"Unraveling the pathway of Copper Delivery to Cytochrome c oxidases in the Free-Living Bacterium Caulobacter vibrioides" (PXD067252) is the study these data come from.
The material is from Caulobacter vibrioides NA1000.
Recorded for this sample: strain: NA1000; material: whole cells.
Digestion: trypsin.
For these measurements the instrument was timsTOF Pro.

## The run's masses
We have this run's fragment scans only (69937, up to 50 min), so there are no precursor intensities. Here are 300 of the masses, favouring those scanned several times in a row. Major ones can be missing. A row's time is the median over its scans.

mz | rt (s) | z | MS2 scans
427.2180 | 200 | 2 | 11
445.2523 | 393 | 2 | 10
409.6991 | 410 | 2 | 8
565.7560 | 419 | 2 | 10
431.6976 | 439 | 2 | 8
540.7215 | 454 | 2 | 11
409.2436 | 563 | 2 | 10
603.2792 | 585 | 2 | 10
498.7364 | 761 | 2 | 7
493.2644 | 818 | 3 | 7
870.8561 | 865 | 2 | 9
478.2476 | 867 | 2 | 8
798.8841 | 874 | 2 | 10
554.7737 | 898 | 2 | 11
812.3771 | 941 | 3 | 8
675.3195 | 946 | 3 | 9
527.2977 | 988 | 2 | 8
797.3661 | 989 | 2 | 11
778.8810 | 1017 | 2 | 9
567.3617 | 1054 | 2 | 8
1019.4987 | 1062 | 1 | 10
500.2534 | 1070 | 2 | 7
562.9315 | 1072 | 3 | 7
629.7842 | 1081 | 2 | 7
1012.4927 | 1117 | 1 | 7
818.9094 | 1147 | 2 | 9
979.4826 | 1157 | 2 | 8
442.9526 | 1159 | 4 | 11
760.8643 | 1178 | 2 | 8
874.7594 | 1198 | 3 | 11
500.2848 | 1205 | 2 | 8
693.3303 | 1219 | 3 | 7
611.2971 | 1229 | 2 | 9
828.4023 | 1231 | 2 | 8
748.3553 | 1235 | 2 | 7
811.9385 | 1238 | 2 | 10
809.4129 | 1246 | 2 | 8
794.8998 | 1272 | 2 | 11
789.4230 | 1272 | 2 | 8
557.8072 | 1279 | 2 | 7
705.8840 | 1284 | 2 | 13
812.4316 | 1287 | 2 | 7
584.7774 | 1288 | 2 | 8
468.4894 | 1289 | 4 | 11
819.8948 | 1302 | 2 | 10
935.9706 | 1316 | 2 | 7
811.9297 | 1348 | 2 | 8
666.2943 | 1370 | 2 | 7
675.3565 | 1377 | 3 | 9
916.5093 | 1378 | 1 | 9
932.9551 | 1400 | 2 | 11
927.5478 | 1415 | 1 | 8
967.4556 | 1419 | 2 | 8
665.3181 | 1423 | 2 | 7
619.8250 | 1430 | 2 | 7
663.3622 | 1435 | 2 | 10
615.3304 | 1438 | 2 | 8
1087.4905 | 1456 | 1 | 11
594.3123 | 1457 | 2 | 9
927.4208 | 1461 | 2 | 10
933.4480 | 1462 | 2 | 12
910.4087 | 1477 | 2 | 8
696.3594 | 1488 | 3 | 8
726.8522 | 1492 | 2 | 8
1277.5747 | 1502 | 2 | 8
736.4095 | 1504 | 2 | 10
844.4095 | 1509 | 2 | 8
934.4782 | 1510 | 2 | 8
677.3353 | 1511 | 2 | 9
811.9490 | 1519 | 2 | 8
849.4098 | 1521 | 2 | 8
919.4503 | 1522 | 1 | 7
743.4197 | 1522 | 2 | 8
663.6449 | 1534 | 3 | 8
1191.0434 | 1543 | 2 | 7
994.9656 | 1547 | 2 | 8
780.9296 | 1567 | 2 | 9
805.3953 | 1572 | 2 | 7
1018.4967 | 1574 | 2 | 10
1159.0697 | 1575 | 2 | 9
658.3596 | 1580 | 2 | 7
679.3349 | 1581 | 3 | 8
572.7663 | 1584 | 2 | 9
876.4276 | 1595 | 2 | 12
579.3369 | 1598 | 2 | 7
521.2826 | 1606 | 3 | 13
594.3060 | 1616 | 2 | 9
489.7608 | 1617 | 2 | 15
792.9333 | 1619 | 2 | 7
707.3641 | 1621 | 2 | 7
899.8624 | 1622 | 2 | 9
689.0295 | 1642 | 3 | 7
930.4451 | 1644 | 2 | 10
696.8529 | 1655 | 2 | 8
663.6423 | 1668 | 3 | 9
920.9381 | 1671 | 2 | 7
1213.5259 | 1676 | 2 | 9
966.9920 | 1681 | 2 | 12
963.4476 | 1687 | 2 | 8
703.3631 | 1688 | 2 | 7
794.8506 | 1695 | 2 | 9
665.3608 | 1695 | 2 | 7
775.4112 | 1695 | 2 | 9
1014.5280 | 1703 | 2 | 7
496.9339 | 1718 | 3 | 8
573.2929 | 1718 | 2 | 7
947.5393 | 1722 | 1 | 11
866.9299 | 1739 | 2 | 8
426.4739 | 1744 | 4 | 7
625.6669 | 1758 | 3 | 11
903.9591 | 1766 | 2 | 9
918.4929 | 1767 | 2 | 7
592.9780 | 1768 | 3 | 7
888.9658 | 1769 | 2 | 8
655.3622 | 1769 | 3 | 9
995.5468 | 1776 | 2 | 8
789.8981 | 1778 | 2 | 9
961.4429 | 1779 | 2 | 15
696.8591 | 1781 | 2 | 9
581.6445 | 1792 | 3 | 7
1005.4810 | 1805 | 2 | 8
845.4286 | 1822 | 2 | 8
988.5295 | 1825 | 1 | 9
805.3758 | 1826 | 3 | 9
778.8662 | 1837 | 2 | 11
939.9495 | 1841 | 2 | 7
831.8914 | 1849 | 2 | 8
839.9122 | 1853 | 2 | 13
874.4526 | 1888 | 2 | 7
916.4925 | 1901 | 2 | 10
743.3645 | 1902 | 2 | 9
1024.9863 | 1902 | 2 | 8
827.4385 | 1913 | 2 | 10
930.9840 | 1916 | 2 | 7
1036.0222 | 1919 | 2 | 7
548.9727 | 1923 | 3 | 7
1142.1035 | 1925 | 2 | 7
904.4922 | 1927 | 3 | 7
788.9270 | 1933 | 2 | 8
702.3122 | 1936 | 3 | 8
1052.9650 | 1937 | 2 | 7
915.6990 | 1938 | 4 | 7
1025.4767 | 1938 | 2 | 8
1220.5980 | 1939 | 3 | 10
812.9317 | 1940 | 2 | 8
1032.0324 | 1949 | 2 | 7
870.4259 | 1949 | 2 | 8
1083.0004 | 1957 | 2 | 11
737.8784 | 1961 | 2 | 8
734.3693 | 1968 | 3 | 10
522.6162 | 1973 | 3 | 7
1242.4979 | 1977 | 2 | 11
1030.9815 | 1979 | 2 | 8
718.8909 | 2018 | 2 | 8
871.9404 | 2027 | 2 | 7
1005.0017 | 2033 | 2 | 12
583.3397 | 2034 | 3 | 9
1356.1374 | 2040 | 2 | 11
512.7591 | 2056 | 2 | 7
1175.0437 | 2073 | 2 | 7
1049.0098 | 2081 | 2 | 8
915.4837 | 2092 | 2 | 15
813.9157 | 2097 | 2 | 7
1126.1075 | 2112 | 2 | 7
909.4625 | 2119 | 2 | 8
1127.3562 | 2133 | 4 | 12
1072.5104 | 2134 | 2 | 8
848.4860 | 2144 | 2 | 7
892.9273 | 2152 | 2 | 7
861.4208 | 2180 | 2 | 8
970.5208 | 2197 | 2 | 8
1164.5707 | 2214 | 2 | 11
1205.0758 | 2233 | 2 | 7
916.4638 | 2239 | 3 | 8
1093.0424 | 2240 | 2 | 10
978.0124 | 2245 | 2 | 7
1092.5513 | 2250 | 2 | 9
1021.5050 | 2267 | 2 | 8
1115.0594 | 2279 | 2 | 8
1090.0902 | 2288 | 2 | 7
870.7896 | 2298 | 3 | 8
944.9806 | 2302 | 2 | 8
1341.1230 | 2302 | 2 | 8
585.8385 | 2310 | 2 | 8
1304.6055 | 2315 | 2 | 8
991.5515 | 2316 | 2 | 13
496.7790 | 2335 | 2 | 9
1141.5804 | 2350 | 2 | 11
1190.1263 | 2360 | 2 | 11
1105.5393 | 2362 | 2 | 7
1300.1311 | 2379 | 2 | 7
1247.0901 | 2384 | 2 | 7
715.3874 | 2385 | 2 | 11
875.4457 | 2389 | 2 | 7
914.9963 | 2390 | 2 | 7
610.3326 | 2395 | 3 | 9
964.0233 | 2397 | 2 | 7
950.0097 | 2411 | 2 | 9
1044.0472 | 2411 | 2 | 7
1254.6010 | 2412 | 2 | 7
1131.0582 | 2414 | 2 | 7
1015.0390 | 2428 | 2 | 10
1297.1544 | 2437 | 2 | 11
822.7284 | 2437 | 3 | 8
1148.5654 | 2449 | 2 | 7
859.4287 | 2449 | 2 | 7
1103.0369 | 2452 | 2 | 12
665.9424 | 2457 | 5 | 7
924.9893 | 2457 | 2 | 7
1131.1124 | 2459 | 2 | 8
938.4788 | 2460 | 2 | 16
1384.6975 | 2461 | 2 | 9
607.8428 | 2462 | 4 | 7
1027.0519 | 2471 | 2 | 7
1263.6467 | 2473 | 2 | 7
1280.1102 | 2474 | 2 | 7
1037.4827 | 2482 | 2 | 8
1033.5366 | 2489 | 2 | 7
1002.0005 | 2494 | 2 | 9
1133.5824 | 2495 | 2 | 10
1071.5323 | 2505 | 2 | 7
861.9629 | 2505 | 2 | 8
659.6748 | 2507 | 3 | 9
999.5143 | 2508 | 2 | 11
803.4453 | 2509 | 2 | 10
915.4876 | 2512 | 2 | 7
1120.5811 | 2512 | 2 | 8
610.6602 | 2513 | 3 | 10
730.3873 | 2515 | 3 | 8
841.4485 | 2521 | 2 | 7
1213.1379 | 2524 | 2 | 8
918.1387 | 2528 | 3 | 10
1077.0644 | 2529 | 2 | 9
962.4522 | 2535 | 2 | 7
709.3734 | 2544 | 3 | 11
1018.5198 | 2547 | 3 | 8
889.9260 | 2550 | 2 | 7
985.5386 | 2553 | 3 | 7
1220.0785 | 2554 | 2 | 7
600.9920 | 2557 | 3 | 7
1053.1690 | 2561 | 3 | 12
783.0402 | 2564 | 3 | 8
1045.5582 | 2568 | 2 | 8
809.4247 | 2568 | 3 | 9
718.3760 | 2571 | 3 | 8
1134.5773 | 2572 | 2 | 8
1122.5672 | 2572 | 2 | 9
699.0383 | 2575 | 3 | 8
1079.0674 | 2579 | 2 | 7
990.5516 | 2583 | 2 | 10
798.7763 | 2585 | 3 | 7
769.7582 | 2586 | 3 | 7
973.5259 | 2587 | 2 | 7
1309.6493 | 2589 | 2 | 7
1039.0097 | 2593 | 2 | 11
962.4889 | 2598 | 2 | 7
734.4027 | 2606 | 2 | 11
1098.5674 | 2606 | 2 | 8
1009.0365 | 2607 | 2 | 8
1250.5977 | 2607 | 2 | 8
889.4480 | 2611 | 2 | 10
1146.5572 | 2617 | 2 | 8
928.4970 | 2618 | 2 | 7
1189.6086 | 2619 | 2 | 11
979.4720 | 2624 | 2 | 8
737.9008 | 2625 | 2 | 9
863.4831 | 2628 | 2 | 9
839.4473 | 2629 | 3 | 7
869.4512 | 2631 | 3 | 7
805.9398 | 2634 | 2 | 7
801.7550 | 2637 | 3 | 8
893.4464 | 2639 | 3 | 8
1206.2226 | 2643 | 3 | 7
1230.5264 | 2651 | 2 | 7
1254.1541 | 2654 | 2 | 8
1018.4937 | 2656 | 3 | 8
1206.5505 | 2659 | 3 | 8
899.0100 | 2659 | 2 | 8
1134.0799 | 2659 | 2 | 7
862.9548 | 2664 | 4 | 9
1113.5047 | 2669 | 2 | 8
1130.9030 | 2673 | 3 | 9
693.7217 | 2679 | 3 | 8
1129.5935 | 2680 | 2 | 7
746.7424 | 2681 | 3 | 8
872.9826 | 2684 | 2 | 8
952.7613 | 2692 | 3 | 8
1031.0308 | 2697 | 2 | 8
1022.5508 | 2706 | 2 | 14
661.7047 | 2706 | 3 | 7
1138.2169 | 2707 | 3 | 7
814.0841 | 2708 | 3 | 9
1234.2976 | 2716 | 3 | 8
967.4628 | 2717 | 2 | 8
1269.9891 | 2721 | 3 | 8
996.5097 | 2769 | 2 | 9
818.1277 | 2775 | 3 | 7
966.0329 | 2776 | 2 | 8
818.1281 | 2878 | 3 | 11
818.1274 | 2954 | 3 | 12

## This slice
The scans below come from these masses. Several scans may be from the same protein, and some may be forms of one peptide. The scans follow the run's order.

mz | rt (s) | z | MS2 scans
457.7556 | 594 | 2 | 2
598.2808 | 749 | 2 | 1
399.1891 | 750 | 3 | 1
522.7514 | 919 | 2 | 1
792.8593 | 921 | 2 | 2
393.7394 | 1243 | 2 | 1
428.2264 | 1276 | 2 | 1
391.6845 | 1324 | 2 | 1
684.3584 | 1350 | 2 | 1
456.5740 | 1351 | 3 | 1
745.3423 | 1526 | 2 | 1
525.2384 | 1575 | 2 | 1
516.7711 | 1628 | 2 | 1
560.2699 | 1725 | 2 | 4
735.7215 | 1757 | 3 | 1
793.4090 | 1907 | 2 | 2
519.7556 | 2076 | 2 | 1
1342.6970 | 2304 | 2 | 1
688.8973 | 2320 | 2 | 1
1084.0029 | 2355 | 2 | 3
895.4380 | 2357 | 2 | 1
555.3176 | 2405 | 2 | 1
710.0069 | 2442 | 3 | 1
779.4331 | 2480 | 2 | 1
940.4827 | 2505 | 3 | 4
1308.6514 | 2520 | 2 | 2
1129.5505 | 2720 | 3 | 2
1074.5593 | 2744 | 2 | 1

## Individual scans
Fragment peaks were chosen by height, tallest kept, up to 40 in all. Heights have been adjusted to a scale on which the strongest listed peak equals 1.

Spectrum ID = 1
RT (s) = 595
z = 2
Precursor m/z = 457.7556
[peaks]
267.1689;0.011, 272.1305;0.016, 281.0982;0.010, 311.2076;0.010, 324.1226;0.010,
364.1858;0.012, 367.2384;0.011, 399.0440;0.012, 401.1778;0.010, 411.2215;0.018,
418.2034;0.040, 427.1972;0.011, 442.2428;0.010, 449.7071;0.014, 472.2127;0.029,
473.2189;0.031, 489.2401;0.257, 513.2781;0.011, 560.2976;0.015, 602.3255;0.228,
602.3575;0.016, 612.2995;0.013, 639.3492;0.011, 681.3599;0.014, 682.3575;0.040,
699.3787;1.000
Fragment ions: y2-NH3 (272.1305); y3-NH3 (401.1778); int. PIAE (411.2215); y3 (418.2034); y4-NH3 (472.2127); y4 (489.2401); y5 (602.3255); y6-H2O (681.3599); y6-NH3 (682.3575); y6 (699.3787)
Call: SKPIAENR
Conf.: confident, 99%

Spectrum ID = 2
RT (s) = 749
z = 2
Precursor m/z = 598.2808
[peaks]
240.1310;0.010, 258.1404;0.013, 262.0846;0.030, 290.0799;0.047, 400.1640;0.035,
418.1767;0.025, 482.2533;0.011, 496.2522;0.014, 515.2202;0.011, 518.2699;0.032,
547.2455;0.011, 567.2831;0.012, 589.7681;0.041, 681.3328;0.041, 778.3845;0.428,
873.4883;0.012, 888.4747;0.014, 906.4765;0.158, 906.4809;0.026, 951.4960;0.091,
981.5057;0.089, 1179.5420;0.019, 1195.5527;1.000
Fragment ions: a2 (262.0846); b2 (290.0799); b3-H2O (400.1640); b3 (418.1767); y4 (496.2522); y10^2 (518.2699); prec-NH3^2 (589.7681); y7 (681.3328); y8 (778.3845); y9-H2O (888.4747); y9 (906.4809); prec (1195.5527)
Call: C[Carbamidomethyl]EKPGGATYGR
Conf.: confident, 99%

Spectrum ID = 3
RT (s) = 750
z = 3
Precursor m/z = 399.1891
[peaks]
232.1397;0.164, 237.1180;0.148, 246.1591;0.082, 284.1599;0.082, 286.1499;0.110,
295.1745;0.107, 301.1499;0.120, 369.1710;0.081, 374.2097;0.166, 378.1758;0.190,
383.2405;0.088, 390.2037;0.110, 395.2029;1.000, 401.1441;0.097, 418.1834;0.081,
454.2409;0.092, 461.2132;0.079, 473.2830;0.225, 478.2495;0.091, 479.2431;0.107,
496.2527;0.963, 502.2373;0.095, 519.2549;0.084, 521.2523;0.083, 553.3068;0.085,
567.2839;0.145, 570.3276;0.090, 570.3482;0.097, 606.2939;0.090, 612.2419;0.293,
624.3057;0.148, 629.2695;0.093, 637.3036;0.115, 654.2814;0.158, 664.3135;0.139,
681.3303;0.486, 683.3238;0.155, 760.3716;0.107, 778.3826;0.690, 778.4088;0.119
The same neutral mass as scan 2, in a different charge state and at about the same time. Recurring here: scan 2's y4, y7 and y8.
Fragment ions: y2 (232.1397); y3-NH3 (378.1758); y3 (395.2029); b3-NH3 (401.1441); y4 (496.2527); y5 (567.2839); y6-H2O (606.2939); b6-NH3 (612.2419); y6 (624.3057); b6 (629.2695); y7 (681.3303); y8-H2O (760.3716); y8 (778.3826)
Call: C[Carbamidomethyl]EKPGGATYGR
Conf.: confident, 99%

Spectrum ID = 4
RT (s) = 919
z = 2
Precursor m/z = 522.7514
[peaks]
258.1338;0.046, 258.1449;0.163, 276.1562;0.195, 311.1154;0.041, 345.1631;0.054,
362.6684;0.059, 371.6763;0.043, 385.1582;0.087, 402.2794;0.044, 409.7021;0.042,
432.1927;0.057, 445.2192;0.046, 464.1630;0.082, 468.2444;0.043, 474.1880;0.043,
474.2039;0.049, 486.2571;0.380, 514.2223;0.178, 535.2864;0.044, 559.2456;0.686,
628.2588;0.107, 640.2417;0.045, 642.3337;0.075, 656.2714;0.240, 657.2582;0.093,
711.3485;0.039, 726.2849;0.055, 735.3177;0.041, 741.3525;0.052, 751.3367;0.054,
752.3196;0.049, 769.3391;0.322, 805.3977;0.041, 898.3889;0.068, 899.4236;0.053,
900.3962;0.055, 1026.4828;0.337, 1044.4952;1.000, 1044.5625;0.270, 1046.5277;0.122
Fragment ions: no ion series assigned
Call: not identified

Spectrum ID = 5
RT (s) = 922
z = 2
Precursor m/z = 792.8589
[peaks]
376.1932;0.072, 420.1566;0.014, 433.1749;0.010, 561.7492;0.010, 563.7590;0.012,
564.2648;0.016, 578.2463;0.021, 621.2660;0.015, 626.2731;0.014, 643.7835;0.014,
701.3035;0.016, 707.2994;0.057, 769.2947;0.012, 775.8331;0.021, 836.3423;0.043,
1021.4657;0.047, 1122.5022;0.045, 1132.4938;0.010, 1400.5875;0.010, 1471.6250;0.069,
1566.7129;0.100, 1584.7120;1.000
Fragment ions: y4 (376.1932); y11^2 (561.7492); b5 (564.2648); y6 (578.2463); y7 (707.2994); y8 (836.3423); y10 (1021.4657); y11 (1122.5022); y13 (1400.5875); y14 (1471.6250); prec (1584.7120)
Call: IADYTGKEESDGSGR
Conf.: confident, 99%

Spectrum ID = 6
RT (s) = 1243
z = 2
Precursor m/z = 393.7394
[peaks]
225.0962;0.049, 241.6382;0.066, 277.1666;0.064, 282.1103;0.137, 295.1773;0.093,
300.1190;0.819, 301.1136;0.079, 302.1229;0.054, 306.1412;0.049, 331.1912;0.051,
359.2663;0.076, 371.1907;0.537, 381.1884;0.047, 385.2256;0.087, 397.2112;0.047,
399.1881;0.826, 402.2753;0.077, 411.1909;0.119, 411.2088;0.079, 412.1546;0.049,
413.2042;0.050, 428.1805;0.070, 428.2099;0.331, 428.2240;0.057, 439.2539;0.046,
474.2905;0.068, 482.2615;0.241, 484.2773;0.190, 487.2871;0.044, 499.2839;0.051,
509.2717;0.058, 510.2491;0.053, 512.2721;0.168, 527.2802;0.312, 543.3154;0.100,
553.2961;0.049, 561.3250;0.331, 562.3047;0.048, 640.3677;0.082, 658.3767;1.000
Fragment ions: no ion series assigned
Call: no reliable match

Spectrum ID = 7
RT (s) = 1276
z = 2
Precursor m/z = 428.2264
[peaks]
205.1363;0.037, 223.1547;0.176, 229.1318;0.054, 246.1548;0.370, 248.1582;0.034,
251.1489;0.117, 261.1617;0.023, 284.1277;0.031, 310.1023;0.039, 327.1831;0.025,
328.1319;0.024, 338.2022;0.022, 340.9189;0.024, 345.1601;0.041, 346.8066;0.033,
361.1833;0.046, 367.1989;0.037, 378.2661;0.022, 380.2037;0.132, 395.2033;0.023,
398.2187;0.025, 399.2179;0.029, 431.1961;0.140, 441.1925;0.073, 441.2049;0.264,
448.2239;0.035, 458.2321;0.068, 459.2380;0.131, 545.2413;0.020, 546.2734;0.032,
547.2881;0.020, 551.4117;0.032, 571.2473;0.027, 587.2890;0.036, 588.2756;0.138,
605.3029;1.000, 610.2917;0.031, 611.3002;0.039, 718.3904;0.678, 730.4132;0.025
Fragment ions: a2 (223.1547); y2-NH3 (229.1318); y2 (246.1548); b2 (251.1489); y3 (361.1833); b3-H2O (380.2037); b3 (398.2187); y4-NH3 (441.2049); y4 (458.2321); y5-H2O (587.2890); y5-NH3 (588.2756); y5 (605.3029); b5 (610.2917); y6 (718.3904)
Call: HIFPDAR
Conf.: confident, 99%

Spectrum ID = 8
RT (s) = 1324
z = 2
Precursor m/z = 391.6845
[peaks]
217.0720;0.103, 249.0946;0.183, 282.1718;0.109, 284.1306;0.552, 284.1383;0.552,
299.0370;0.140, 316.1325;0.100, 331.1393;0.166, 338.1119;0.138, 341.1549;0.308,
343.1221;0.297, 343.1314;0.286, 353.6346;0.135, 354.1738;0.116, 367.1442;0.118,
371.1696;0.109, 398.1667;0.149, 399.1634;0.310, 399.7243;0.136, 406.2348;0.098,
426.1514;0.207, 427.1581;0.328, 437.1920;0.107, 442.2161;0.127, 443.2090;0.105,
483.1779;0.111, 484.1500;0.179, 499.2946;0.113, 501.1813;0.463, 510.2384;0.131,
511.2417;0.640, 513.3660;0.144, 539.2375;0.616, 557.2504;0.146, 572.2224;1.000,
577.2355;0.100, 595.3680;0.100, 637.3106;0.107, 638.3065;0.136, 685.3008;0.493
Fragment ions: no ion series assigned
Call: AC[Carbamidomethyl]ASAFR
Conf.: unlikely, 35%

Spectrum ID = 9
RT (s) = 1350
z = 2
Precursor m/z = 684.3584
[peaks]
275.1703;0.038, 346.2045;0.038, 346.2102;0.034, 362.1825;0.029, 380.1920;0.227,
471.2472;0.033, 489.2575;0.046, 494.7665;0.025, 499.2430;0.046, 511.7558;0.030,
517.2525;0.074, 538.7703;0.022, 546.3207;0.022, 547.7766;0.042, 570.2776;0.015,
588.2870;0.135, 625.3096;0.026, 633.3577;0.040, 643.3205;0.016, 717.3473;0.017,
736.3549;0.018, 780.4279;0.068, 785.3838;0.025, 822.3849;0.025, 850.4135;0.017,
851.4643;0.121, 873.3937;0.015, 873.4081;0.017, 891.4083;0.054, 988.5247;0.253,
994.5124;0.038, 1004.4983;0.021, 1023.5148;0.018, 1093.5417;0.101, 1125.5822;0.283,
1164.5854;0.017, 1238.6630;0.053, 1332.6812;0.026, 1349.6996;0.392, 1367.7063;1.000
Fragment ions: y3 (275.1703); y4 (346.2102); b3-H2O (362.1825); b3 (380.1920); a4 (489.2575); y10^2 (494.7665); b4-H2O (499.2430); b9^2 (511.7558); b4 (517.2525); y6 (546.3207); b5-H2O (570.2776); b5 (588.2870); y7 (633.3577); b6-H2O (717.3473); y8 (780.4279); b7 (822.3849); y9 (851.4643); b8-H2O (891.4083); y10 (988.5247); b9-H2O (1004.4983); b10 (1093.5417); y11 (1125.5822); b11 (1164.5854); y12 (1238.6630); prec (1367.7063)
Call: ELHHAFSSIAAGK
Conf.: confident, 99%

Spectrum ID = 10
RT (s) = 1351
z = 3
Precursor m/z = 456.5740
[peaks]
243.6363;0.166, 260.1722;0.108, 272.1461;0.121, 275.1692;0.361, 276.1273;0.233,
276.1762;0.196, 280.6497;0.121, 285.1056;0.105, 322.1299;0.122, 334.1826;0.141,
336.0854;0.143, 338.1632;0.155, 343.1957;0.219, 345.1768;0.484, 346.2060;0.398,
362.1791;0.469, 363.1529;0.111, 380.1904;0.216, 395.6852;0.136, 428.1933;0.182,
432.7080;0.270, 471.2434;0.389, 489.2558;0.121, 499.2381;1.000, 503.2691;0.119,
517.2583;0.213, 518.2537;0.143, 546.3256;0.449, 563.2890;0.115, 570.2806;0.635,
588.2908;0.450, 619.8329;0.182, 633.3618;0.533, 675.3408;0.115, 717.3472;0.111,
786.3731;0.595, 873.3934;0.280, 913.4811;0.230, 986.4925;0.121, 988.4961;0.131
The same neutral mass as scan 9, in a different charge state and at about the same time. The peaks in common include that scan's b3, b4, b5, y3, y4, y6 and y7.
Fragment ions: y3 (275.1692); int. SIAA (343.1957); y4 (346.2060); b3-H2O (362.1791); b3 (380.1904); a4 (489.2558); b4-H2O (499.2381); b4 (517.2583); y6 (546.3256); y11^2 (563.2890); b5-H2O (570.2806); b5 (588.2908); y12^2 (619.8329); y7 (633.3618); b6-H2O (717.3472)
Call: ELHHAFSSIAAGK
Conf.: confident, 99%

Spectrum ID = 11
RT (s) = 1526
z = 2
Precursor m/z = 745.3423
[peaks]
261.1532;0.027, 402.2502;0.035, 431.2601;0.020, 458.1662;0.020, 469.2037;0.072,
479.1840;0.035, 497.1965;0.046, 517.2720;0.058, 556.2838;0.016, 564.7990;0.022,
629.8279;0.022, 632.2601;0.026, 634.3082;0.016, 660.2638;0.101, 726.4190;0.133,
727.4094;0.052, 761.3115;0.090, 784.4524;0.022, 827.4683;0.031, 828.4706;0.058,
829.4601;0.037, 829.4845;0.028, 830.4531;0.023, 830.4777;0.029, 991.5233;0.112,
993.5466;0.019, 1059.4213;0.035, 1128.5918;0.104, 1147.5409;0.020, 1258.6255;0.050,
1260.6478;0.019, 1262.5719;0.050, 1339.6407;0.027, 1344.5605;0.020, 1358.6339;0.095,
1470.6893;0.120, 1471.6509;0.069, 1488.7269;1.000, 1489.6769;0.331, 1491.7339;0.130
Fragment ions: y2 (261.1532); y4 (431.2601); b4 (458.1662); b9 (1059.4213); y10 (1147.5409); y12 (1358.6339); prec (1489.6769)
Call: MPNDTDFTHAVNK
Conf.: probable, 90%
Probable second peptide in the scan: TEEHYTPLNNIR/2 at m/z 743.86, with b4 (497.1965); b5 (660.2638); b6 (761.3115); y7 (827.4683)

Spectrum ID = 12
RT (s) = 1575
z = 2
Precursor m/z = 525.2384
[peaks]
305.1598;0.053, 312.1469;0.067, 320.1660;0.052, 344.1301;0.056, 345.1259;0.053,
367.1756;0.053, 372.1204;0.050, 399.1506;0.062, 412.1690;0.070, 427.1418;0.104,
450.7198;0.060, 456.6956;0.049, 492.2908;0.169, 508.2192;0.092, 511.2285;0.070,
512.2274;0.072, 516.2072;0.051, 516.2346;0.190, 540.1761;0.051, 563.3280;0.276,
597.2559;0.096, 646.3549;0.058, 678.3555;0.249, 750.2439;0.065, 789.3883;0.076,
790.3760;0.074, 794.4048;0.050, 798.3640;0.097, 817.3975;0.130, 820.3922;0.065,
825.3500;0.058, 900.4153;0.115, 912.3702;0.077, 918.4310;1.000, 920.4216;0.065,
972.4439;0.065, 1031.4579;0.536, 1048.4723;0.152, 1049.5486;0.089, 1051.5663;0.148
Fragment ions: no ion series assigned
Call: unknown

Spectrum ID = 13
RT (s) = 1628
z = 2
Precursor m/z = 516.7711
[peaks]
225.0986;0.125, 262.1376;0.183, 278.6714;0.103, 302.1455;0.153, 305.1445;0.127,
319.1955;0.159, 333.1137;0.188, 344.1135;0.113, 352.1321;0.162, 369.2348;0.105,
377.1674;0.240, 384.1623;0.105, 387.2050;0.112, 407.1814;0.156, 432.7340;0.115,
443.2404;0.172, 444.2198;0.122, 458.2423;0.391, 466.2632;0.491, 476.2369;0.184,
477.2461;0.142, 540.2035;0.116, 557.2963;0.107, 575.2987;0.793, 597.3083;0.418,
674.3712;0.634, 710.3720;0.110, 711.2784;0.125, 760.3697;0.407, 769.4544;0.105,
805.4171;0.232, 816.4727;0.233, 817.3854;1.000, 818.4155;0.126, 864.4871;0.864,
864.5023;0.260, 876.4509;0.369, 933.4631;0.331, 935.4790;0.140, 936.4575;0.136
Fragment ions: y2 (262.1376); y3 (377.1674); b5 (458.2423); y4 (476.2369); y5-H2O (557.2963); y5 (575.2987); y6 (674.3712); y7 (805.4171); y8 (876.4509); y9 (933.4631)
Call: VGAMVVVDDK
Conf.: confident, 99%

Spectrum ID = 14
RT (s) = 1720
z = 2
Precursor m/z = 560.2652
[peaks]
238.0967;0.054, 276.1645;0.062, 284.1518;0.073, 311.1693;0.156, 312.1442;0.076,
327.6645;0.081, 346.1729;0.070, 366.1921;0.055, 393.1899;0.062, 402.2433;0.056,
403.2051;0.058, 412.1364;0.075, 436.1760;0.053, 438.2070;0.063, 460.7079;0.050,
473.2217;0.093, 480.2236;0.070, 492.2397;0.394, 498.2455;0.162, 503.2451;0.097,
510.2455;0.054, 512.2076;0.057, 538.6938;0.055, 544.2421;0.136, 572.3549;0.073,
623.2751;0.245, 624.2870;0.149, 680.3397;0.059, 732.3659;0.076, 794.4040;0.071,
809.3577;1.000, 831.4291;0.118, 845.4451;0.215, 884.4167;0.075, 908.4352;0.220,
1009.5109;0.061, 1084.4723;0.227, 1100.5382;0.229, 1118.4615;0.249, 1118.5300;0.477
Fragment ions: y2 (276.1645); b3 (311.1693); y5^2 (312.1442); b4-NH3 (480.2236); y4 (492.2397); y8^2 (503.2451); y5 (623.2751); y6 (809.3577); y7 (908.4352)
Call: NPVWMSETR
Conf.: confident, 99%

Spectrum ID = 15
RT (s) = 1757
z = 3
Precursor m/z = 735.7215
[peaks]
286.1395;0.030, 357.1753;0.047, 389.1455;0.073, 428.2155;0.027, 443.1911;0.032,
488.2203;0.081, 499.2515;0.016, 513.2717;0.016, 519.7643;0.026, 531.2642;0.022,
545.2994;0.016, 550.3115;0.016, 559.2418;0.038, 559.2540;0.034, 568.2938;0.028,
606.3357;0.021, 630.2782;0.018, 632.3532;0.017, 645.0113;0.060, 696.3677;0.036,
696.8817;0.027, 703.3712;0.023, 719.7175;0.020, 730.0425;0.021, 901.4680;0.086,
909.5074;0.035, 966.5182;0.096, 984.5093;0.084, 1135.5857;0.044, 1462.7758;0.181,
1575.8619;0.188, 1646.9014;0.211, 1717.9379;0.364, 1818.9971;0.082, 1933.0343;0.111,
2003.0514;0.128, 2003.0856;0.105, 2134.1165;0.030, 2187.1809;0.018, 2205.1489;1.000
Fragment ions: int. ADV (286.1395); int. ADVA (357.1753); b4 (389.1455); b5 (488.2203); y10^2 (519.7643); b6 (559.2540); y11^2 (568.2938); y12^2 (632.3532); y13^2 (696.3677); y7 (703.3712); prec-NH3^3 (730.0425); y9 (901.4680); y19^2 (966.5182); y11 (1135.5857); y14 (1462.7758); y15 (1575.8619); y16 (1646.9014); y17 (1717.9379); y20 (2003.0514); y21 (2134.1165); prec (2205.1489)
Call: AMADVAAIAQKPHPTGSAEIAR
Conf.: confident, 99%

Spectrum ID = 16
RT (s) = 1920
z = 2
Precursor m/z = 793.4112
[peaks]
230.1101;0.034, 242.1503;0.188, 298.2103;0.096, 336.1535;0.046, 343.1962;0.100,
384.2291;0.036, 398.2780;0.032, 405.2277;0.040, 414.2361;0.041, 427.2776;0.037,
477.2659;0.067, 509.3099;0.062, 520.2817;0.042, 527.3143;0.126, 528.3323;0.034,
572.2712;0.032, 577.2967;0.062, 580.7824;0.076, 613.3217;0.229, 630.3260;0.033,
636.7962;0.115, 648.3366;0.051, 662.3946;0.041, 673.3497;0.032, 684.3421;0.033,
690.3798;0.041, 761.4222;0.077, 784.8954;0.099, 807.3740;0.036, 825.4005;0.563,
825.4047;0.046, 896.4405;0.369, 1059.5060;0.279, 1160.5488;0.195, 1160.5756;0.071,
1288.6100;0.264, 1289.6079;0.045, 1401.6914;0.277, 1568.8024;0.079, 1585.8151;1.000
Fragment ions: int. LQ (242.1503); b3 (298.2103); int. TYA (336.1535); int. LQT (343.1962); y3 (405.2277); b5-H2O (509.3099); b5 (527.3143); y10-NH3^2 (572.2712); y10^2 (580.7824); y5 (613.3217); b6-NH3 (673.3497); b6 (690.3798); b7 (761.4222); prec-NH3^2 (784.8954); y7 (825.4047); y8 (896.4405); y9 (1059.5060); y10 (1160.5488); y11 (1288.6100); y11 13C (1289.6079); y12 (1401.6914); prec (1585.8151)
Call: ALLQTYAPDHAVMR
Conf.: confident, 99%

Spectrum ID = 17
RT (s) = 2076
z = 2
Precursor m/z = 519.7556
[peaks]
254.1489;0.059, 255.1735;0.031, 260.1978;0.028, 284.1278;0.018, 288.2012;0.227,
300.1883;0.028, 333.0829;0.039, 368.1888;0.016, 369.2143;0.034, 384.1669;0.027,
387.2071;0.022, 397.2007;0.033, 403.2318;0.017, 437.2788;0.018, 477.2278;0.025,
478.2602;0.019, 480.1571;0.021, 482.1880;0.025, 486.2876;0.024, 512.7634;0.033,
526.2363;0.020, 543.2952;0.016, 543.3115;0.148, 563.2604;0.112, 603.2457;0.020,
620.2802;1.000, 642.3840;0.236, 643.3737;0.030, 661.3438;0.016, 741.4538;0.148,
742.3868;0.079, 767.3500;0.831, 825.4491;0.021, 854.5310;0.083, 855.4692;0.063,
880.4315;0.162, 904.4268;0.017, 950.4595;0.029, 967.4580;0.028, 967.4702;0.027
Fragment ions: b3-H2O (254.1489); y2 (288.2012); y3 (403.2318); int. FGC[Carbamidomethyl]D (480.1571); y4 (563.2604); y5-NH3 (603.2457); y5 (620.2802); y6 (767.3500); y7 (880.4315); y8 (967.4702)
Call: ASLFGC[Carbamidomethyl]DLR
Conf.: confident, 99%

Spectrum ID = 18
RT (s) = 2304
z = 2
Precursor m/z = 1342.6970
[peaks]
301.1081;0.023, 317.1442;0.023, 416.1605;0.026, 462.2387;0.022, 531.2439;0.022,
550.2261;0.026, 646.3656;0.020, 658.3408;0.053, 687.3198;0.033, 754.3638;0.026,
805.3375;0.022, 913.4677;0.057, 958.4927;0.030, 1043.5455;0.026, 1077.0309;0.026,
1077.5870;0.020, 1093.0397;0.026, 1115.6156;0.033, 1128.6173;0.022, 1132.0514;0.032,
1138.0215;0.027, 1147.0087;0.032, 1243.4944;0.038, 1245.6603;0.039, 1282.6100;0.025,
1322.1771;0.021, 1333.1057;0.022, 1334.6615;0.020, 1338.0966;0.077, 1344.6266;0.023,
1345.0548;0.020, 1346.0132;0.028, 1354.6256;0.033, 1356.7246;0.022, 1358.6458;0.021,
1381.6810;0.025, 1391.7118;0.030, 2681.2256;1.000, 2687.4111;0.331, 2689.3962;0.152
Fragment ions: b5 (531.2439); y6 (658.3408); b7 (687.3198); b10 (958.4927); y22^2 (1077.5870); y11 (1128.6173)
Call: VSTQDGVATVTLADPTTLNAASPEVAR
Conf.: possible, 60%

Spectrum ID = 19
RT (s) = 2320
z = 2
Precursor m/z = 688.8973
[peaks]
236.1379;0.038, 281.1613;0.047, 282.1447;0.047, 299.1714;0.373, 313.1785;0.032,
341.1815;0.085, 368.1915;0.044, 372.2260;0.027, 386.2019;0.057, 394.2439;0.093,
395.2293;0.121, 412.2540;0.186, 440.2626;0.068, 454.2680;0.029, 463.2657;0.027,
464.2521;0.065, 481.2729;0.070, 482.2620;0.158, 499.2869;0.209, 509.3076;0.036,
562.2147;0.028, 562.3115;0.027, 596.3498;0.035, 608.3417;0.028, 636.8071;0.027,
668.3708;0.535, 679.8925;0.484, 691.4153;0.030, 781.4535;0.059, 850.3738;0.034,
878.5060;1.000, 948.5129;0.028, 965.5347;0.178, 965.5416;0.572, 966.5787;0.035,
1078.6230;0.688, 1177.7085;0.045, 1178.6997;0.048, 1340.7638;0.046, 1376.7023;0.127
Fragment ions: b3-H2O (281.1613); b3-NH3 (282.1447); b3 (299.1714); b4-H2O (394.2439); b4-NH3 (395.2293); b4 (412.2540); b5-H2O (481.2729); b5-NH3 (482.2620); b5 (499.2869); y6 (668.3708); prec-H2O^2 (679.8925); b7-H2O (691.4153); y7 (781.4535); y8 (878.5060); y9-NH3 (948.5129); y9 (965.5416); y10 (1078.6230)
Call: QAVLSPLPLGPER
Conf.: confident, 99%

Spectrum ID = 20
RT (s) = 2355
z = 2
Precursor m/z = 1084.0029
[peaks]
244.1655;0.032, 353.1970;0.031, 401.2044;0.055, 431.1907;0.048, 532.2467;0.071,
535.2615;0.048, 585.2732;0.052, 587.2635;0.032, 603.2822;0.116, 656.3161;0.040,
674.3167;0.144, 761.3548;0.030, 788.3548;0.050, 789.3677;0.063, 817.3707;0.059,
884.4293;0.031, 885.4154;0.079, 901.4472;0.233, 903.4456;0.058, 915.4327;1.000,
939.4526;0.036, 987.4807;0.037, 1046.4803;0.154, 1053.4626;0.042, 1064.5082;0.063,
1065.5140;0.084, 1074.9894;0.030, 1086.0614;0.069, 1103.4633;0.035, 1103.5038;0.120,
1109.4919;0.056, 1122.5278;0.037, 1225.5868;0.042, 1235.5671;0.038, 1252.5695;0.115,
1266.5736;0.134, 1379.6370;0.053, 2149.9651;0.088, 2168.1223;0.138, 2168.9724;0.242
Fragment ions: a3 (244.1655); b4 (401.2044); b5 (532.2467); y4 (535.2615); b6-H2O (585.2732); b6 (603.2822); b7-H2O (656.3161); b7 (674.3167); y6 (761.3548); b8 (788.3548); b9-NH3 (884.4293); b9 (901.4472); y8 (915.4327); y9 (1046.4803); b10 (1064.5082); prec-H2O^2 (1074.9894); y10 (1103.5038); b12-NH3 (1235.5671); b12 (1252.5695); y11 (1266.5736); y12 (1379.6370)
Call: ATVEMAANLYGMPGPESC[Carbamidomethyl]LR
Conf.: confident, 99%

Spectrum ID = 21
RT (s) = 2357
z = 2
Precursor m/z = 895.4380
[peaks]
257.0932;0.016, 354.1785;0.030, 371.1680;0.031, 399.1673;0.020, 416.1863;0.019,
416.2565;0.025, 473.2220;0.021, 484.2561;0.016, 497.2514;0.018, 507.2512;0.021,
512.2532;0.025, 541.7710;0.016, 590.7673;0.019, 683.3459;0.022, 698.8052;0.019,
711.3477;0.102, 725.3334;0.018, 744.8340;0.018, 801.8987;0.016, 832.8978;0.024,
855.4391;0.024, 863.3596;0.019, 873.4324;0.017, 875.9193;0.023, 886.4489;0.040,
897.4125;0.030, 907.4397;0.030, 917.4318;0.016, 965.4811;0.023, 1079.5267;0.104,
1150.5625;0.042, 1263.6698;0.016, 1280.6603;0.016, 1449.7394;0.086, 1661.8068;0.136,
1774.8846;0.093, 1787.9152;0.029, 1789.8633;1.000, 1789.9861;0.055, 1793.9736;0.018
Fragment ions: int. PDW (399.1673); y3 (416.2565); int. PDWL (512.2532); b7 (711.3477); y6 (855.4391); b9-H2O (917.4318); y8 (1079.5267); y9 (1150.5625); y11 (1449.7394); y13 (1661.8068); prec (1789.8633)
Call: GAPDWLASHYEFQIR
Conf.: confident, 99%

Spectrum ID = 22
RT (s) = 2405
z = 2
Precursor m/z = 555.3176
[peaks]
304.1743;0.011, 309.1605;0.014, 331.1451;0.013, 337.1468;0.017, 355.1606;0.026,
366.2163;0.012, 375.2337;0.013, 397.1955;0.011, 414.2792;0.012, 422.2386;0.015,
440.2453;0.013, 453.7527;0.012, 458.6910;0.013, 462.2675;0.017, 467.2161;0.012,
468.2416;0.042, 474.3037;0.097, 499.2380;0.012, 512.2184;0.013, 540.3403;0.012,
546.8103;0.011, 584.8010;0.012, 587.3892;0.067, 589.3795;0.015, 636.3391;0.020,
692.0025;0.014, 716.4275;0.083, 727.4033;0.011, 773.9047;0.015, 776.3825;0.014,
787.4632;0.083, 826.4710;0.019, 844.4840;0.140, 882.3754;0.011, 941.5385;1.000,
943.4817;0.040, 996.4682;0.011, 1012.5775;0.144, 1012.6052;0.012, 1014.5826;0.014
Fragment ions: int. PGAE (355.1606); y3 (375.2337); y9-H2O^2 (462.2675); int. PGAEL (468.2416); y4 (474.3037); prec-NH3^2 (546.8103); y5 (587.3892); b7 (636.3391); y6 (716.4275); y7 (787.4632); y8-H2O (826.4710); y8 (844.4840); y9 (941.5385); y10 (1012.5775)
Call: PAPGAELVSLR
Conf.: confident, 99%

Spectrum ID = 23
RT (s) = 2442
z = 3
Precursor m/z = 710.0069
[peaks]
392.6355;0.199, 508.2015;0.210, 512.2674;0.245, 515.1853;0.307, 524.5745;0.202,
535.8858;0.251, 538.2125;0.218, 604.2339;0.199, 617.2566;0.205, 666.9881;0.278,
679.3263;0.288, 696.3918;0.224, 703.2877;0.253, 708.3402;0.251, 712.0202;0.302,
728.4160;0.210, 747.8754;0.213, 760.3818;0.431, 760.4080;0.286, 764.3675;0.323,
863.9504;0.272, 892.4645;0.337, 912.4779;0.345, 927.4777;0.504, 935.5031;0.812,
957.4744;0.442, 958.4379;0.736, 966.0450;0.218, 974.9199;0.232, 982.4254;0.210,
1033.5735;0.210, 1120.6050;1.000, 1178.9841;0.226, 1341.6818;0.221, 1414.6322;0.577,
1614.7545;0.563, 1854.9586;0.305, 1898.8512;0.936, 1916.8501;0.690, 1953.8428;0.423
Fragment ions: y4 (512.2674); y13^2 (764.3675); y16^2 (958.4379); y12 (1414.6322); y14 (1614.7545); y16-NH3 (1898.8512)
Call: LVWDSLDSDWTGQLHAER
Conf.: probable, 90%

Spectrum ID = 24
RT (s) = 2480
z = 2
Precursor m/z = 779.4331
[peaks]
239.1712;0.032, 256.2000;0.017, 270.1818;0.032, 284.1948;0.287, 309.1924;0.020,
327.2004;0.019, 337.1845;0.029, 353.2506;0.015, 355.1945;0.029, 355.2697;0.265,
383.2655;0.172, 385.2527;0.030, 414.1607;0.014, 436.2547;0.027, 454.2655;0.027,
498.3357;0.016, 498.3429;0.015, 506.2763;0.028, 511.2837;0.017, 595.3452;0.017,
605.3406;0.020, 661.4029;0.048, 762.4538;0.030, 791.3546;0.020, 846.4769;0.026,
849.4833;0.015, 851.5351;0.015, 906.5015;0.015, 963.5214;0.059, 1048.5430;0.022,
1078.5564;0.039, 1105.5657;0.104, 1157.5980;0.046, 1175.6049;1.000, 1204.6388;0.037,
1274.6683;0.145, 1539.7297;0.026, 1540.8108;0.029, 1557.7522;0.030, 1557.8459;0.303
Fragment ions: a3 (256.2000); int. GLV (270.1818); b3 (284.1948); a4 (355.2697); b4 (383.2655); y3 (385.2527); int. PDGGS (414.1607); y4 (498.3429); b6 (595.3452); y5 (661.4029); y6 (762.4538); y7 (849.4833); y8 (906.5015); y9 (963.5214); y10 (1078.5564); y11-H2O (1157.5980); y11 (1175.6049); y12 (1274.6683)
Call: IGLVPDGGSTYLLPR
Conf.: confident, 99%

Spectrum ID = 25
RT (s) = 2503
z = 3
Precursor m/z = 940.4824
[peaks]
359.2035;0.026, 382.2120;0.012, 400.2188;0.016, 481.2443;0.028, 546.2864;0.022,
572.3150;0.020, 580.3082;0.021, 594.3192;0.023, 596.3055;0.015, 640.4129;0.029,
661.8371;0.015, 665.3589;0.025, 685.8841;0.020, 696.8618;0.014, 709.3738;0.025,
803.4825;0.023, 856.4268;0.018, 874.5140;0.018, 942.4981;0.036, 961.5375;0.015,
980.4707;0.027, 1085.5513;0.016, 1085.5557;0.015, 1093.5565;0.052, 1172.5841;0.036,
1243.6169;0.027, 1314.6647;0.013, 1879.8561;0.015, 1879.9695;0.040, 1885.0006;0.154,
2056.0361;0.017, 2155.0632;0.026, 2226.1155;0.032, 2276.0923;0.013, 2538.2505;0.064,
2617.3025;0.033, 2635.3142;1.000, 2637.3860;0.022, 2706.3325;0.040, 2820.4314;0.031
Fragment ions: y3 (359.2035); y5 (572.3150); int. PPSQAV (580.3082); b6 (594.3192); b7 (665.3589); y6 (709.3738); y7 (856.4268); y10 (1085.5513); y11 (1172.5841); y12 (1243.6169); y13 (1314.6647); y20 (2056.0361); y21 (2155.0632); y22 (2226.1155); y25 (2538.2505); y26-H2O (2617.3025); y26 (2635.3142); y27 (2706.3325)
Call: LAPPSQAVIDGDLVEAASGATFHNVSPR
Conf.: confident, 99%

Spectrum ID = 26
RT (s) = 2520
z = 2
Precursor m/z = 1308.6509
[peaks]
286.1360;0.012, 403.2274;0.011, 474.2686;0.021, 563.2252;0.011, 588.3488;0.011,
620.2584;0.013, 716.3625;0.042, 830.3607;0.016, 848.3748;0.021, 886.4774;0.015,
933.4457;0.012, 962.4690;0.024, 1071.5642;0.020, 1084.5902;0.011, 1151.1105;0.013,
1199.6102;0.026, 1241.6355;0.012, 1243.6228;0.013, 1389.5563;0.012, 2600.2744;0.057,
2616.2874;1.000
Fragment ions: y3 (403.2274); y4 (474.2686); b5 (563.2252); b6 (620.2584); y6 (716.3625); b8-H2O (830.3607); b8 (848.3748); y10 (1071.5642); y11 (1199.6102); prec (2616.2874)
Call: SAC[Carbamidomethyl]MIGLDLSGAQLQGANLQNADLR
Conf.: probable, 90%

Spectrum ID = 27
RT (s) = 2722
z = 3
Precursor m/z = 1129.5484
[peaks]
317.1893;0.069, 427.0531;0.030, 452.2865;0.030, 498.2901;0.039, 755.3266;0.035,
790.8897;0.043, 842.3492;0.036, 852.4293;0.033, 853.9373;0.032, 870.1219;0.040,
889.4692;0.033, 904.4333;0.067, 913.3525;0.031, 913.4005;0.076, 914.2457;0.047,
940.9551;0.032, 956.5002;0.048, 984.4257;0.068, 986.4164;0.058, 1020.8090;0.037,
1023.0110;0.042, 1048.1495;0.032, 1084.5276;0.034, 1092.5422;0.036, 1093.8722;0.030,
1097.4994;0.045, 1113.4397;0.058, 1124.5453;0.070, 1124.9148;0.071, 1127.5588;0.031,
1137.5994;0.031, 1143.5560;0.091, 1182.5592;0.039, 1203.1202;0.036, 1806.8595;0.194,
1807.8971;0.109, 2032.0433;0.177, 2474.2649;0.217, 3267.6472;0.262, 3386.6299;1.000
Fragment ions: y3 (317.1893); int. PQLI (452.2865); y6 (755.3266); b14^2 (790.8897); y7 (842.3492); y8 (913.4005); y9 (984.4257); y10 (1097.4994); y16 (1806.8595); b18 (2032.0433); b22 (2474.2649); prec (3386.6299)
Call: NLTPYHQVVEDNVAPQLIEELAASC[Carbamidomethyl]DYAAR
Conf.: probable, 90%

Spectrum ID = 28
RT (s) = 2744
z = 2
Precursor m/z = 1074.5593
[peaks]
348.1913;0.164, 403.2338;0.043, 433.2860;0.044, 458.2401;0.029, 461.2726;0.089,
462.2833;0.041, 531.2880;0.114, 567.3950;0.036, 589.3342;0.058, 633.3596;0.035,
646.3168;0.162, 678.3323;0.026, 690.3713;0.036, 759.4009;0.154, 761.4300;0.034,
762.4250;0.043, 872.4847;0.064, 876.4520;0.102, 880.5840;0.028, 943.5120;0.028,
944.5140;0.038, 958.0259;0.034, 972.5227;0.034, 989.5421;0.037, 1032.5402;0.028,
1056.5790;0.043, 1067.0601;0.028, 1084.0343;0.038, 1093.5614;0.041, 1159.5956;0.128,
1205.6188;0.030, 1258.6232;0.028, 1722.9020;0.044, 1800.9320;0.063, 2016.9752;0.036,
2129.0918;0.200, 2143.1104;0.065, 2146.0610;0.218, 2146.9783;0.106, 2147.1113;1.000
Fragment ions: b3 (348.1913); y3 (403.2338); b4 (461.2726); y5 (531.2880); b5 (589.3342); y6 (646.3168); b6 (690.3713); y7 (759.4009); b7 (761.4300); y8 (872.4847); b8 (876.4520); y9 (943.5120); b9-NH3 (972.5227); b9 (989.5421); y11 (1159.5956); b11 (1205.6188); b12-H2O (1258.6232); y17 (1800.9320)
Call: YALLQTADLSEAILDGADLR
Conf.: confident, 99%

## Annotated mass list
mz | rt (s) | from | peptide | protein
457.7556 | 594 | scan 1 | SKPIAENR | smpB
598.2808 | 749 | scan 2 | C[Carbamidomethyl]EKPGGATYGR | Uncharacterized protein (A0A0H3C7L3)
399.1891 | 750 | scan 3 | C[Carbamidomethyl]EKPGGATYGR | Uncharacterized protein (A0A0H3C7L3)
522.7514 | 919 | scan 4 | unassigned | -
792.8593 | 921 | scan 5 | IADYTGKEESDGSGR | hfaB
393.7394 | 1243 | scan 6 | unassigned | -
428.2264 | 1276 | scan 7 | HIFPDAR | priA
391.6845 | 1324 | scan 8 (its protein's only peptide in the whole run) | AC[Carbamidomethyl]ASAFR (only a guess) | Metallophosphoesterase (A0A290MMK7), if the peptide is right (rests on one peptide)
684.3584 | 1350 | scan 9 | ELHHAFSSIAAGK | Enoyl-CoA hydratase (A0A0H3C7R8)
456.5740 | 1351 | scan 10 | ELHHAFSSIAAGK | Enoyl-CoA hydratase (A0A0H3C7R8)
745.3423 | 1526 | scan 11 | MPNDTDFTHAVNK | Vacuolar membrane protease (A0A0H3CEY6)
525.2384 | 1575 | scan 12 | unassigned | -
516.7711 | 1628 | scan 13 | VGAMVVVDDK | CBS domain containing protein (A0A0H3CBA0)
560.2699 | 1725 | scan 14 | NPVWMSETR | Vacuolar membrane protease (A0A0H3CEY6)
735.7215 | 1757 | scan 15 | AMADVAAIAQKPHPTGSAEIAR | Vacuolar membrane protease (A0A0H3CEY6)
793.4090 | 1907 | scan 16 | ALLQTYAPDHAVMR | priA
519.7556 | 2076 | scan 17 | ASLFGC[Carbamidomethyl]DLR | Pentapeptide repeat protein (A0A0H3CBU5)
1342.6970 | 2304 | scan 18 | VSTQDGVATVTLADPTTLNAASPEVAR (uncertain) | Enoyl-CoA hydratase (A0A0H3C7R8), if the peptide is right
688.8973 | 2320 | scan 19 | QAVLSPLPLGPER | Pentapeptide repeat protein (A0A0H3CBU5)
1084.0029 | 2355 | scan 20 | ATVEMAANLYGMPGPESC[Carbamidomethyl]LR | hfaB
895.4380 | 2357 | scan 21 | GAPDWLASHYEFQIR | Conserved hypothetical membrane protein (A0A0H3C5U4)
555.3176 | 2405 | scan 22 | PAPGAELVSLR | Vacuolar membrane protease (A0A0H3CEY6)
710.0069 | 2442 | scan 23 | LVWDSLDSDWTGQLHAER | Enoyl-CoA hydratase (A0A0H3C7R8)
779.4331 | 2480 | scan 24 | IGLVPDGGSTYLLPR | Enoyl-CoA hydratase (A0A0H3C7R8)
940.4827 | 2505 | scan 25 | LAPPSQAVIDGDLVEAASGATFHNVSPR | NADP+-dependent gamma-glutamyl-gamma-aminobutyraldehyde dehydrogenase (A0A0H3CB65)
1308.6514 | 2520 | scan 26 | SAC[Carbamidomethyl]MIGLDLSGAQLQGANLQNADLR | Pentapeptide repeat protein (A0A0H3CBU5)
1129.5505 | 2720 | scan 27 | NLTPYHQVVEDNVAPQLIEELAASC[Carbamidomethyl]DYAAR | Xanthine dehydrogenase large subunit (A0A0H3CAI4)
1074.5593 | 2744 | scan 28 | YALLQTADLSEAILDGADLR | Pentapeptide repeat protein (A0A0H3CBU5)

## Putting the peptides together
- Scans 5 and 20: 2 peptides of Putative transcription activator protein HfaB (hfaB, P27343). These scans cover residues 75-89 and 266-285 of its 337 residues.
- Scans 7 and 16: 2 peptides of Replication restart protein PriA (priA, A0A0H3C3D4). These scans cover residues 493-499 and 587-600 of its 719 residues.
- Scans 9, 10, 23 and 24: 3 peptides of Enoyl-CoA hydratase (CCNA_01927, A0A0H3C7R8). These scans cover residues 35-47, 145-159 and 220-237 of its 267 residues. Scan 18 may belong here too.
- Scans 11, 14, 15 and 22: 4 peptides of Vacuolar membrane protease (CCNA_03445, A0A0H3CEY6). These scans cover residues 44-65, 242-254, 668-676 and 700-710 of its 805 residues.
- Scans 17, 19, 26 and 28: 4 peptides of Pentapeptide repeat protein (CCNA_02342, A0A0H3CBU5). These scans cover residues 78-86, 296-320, 346-358 and 371-390 of its 421 residues.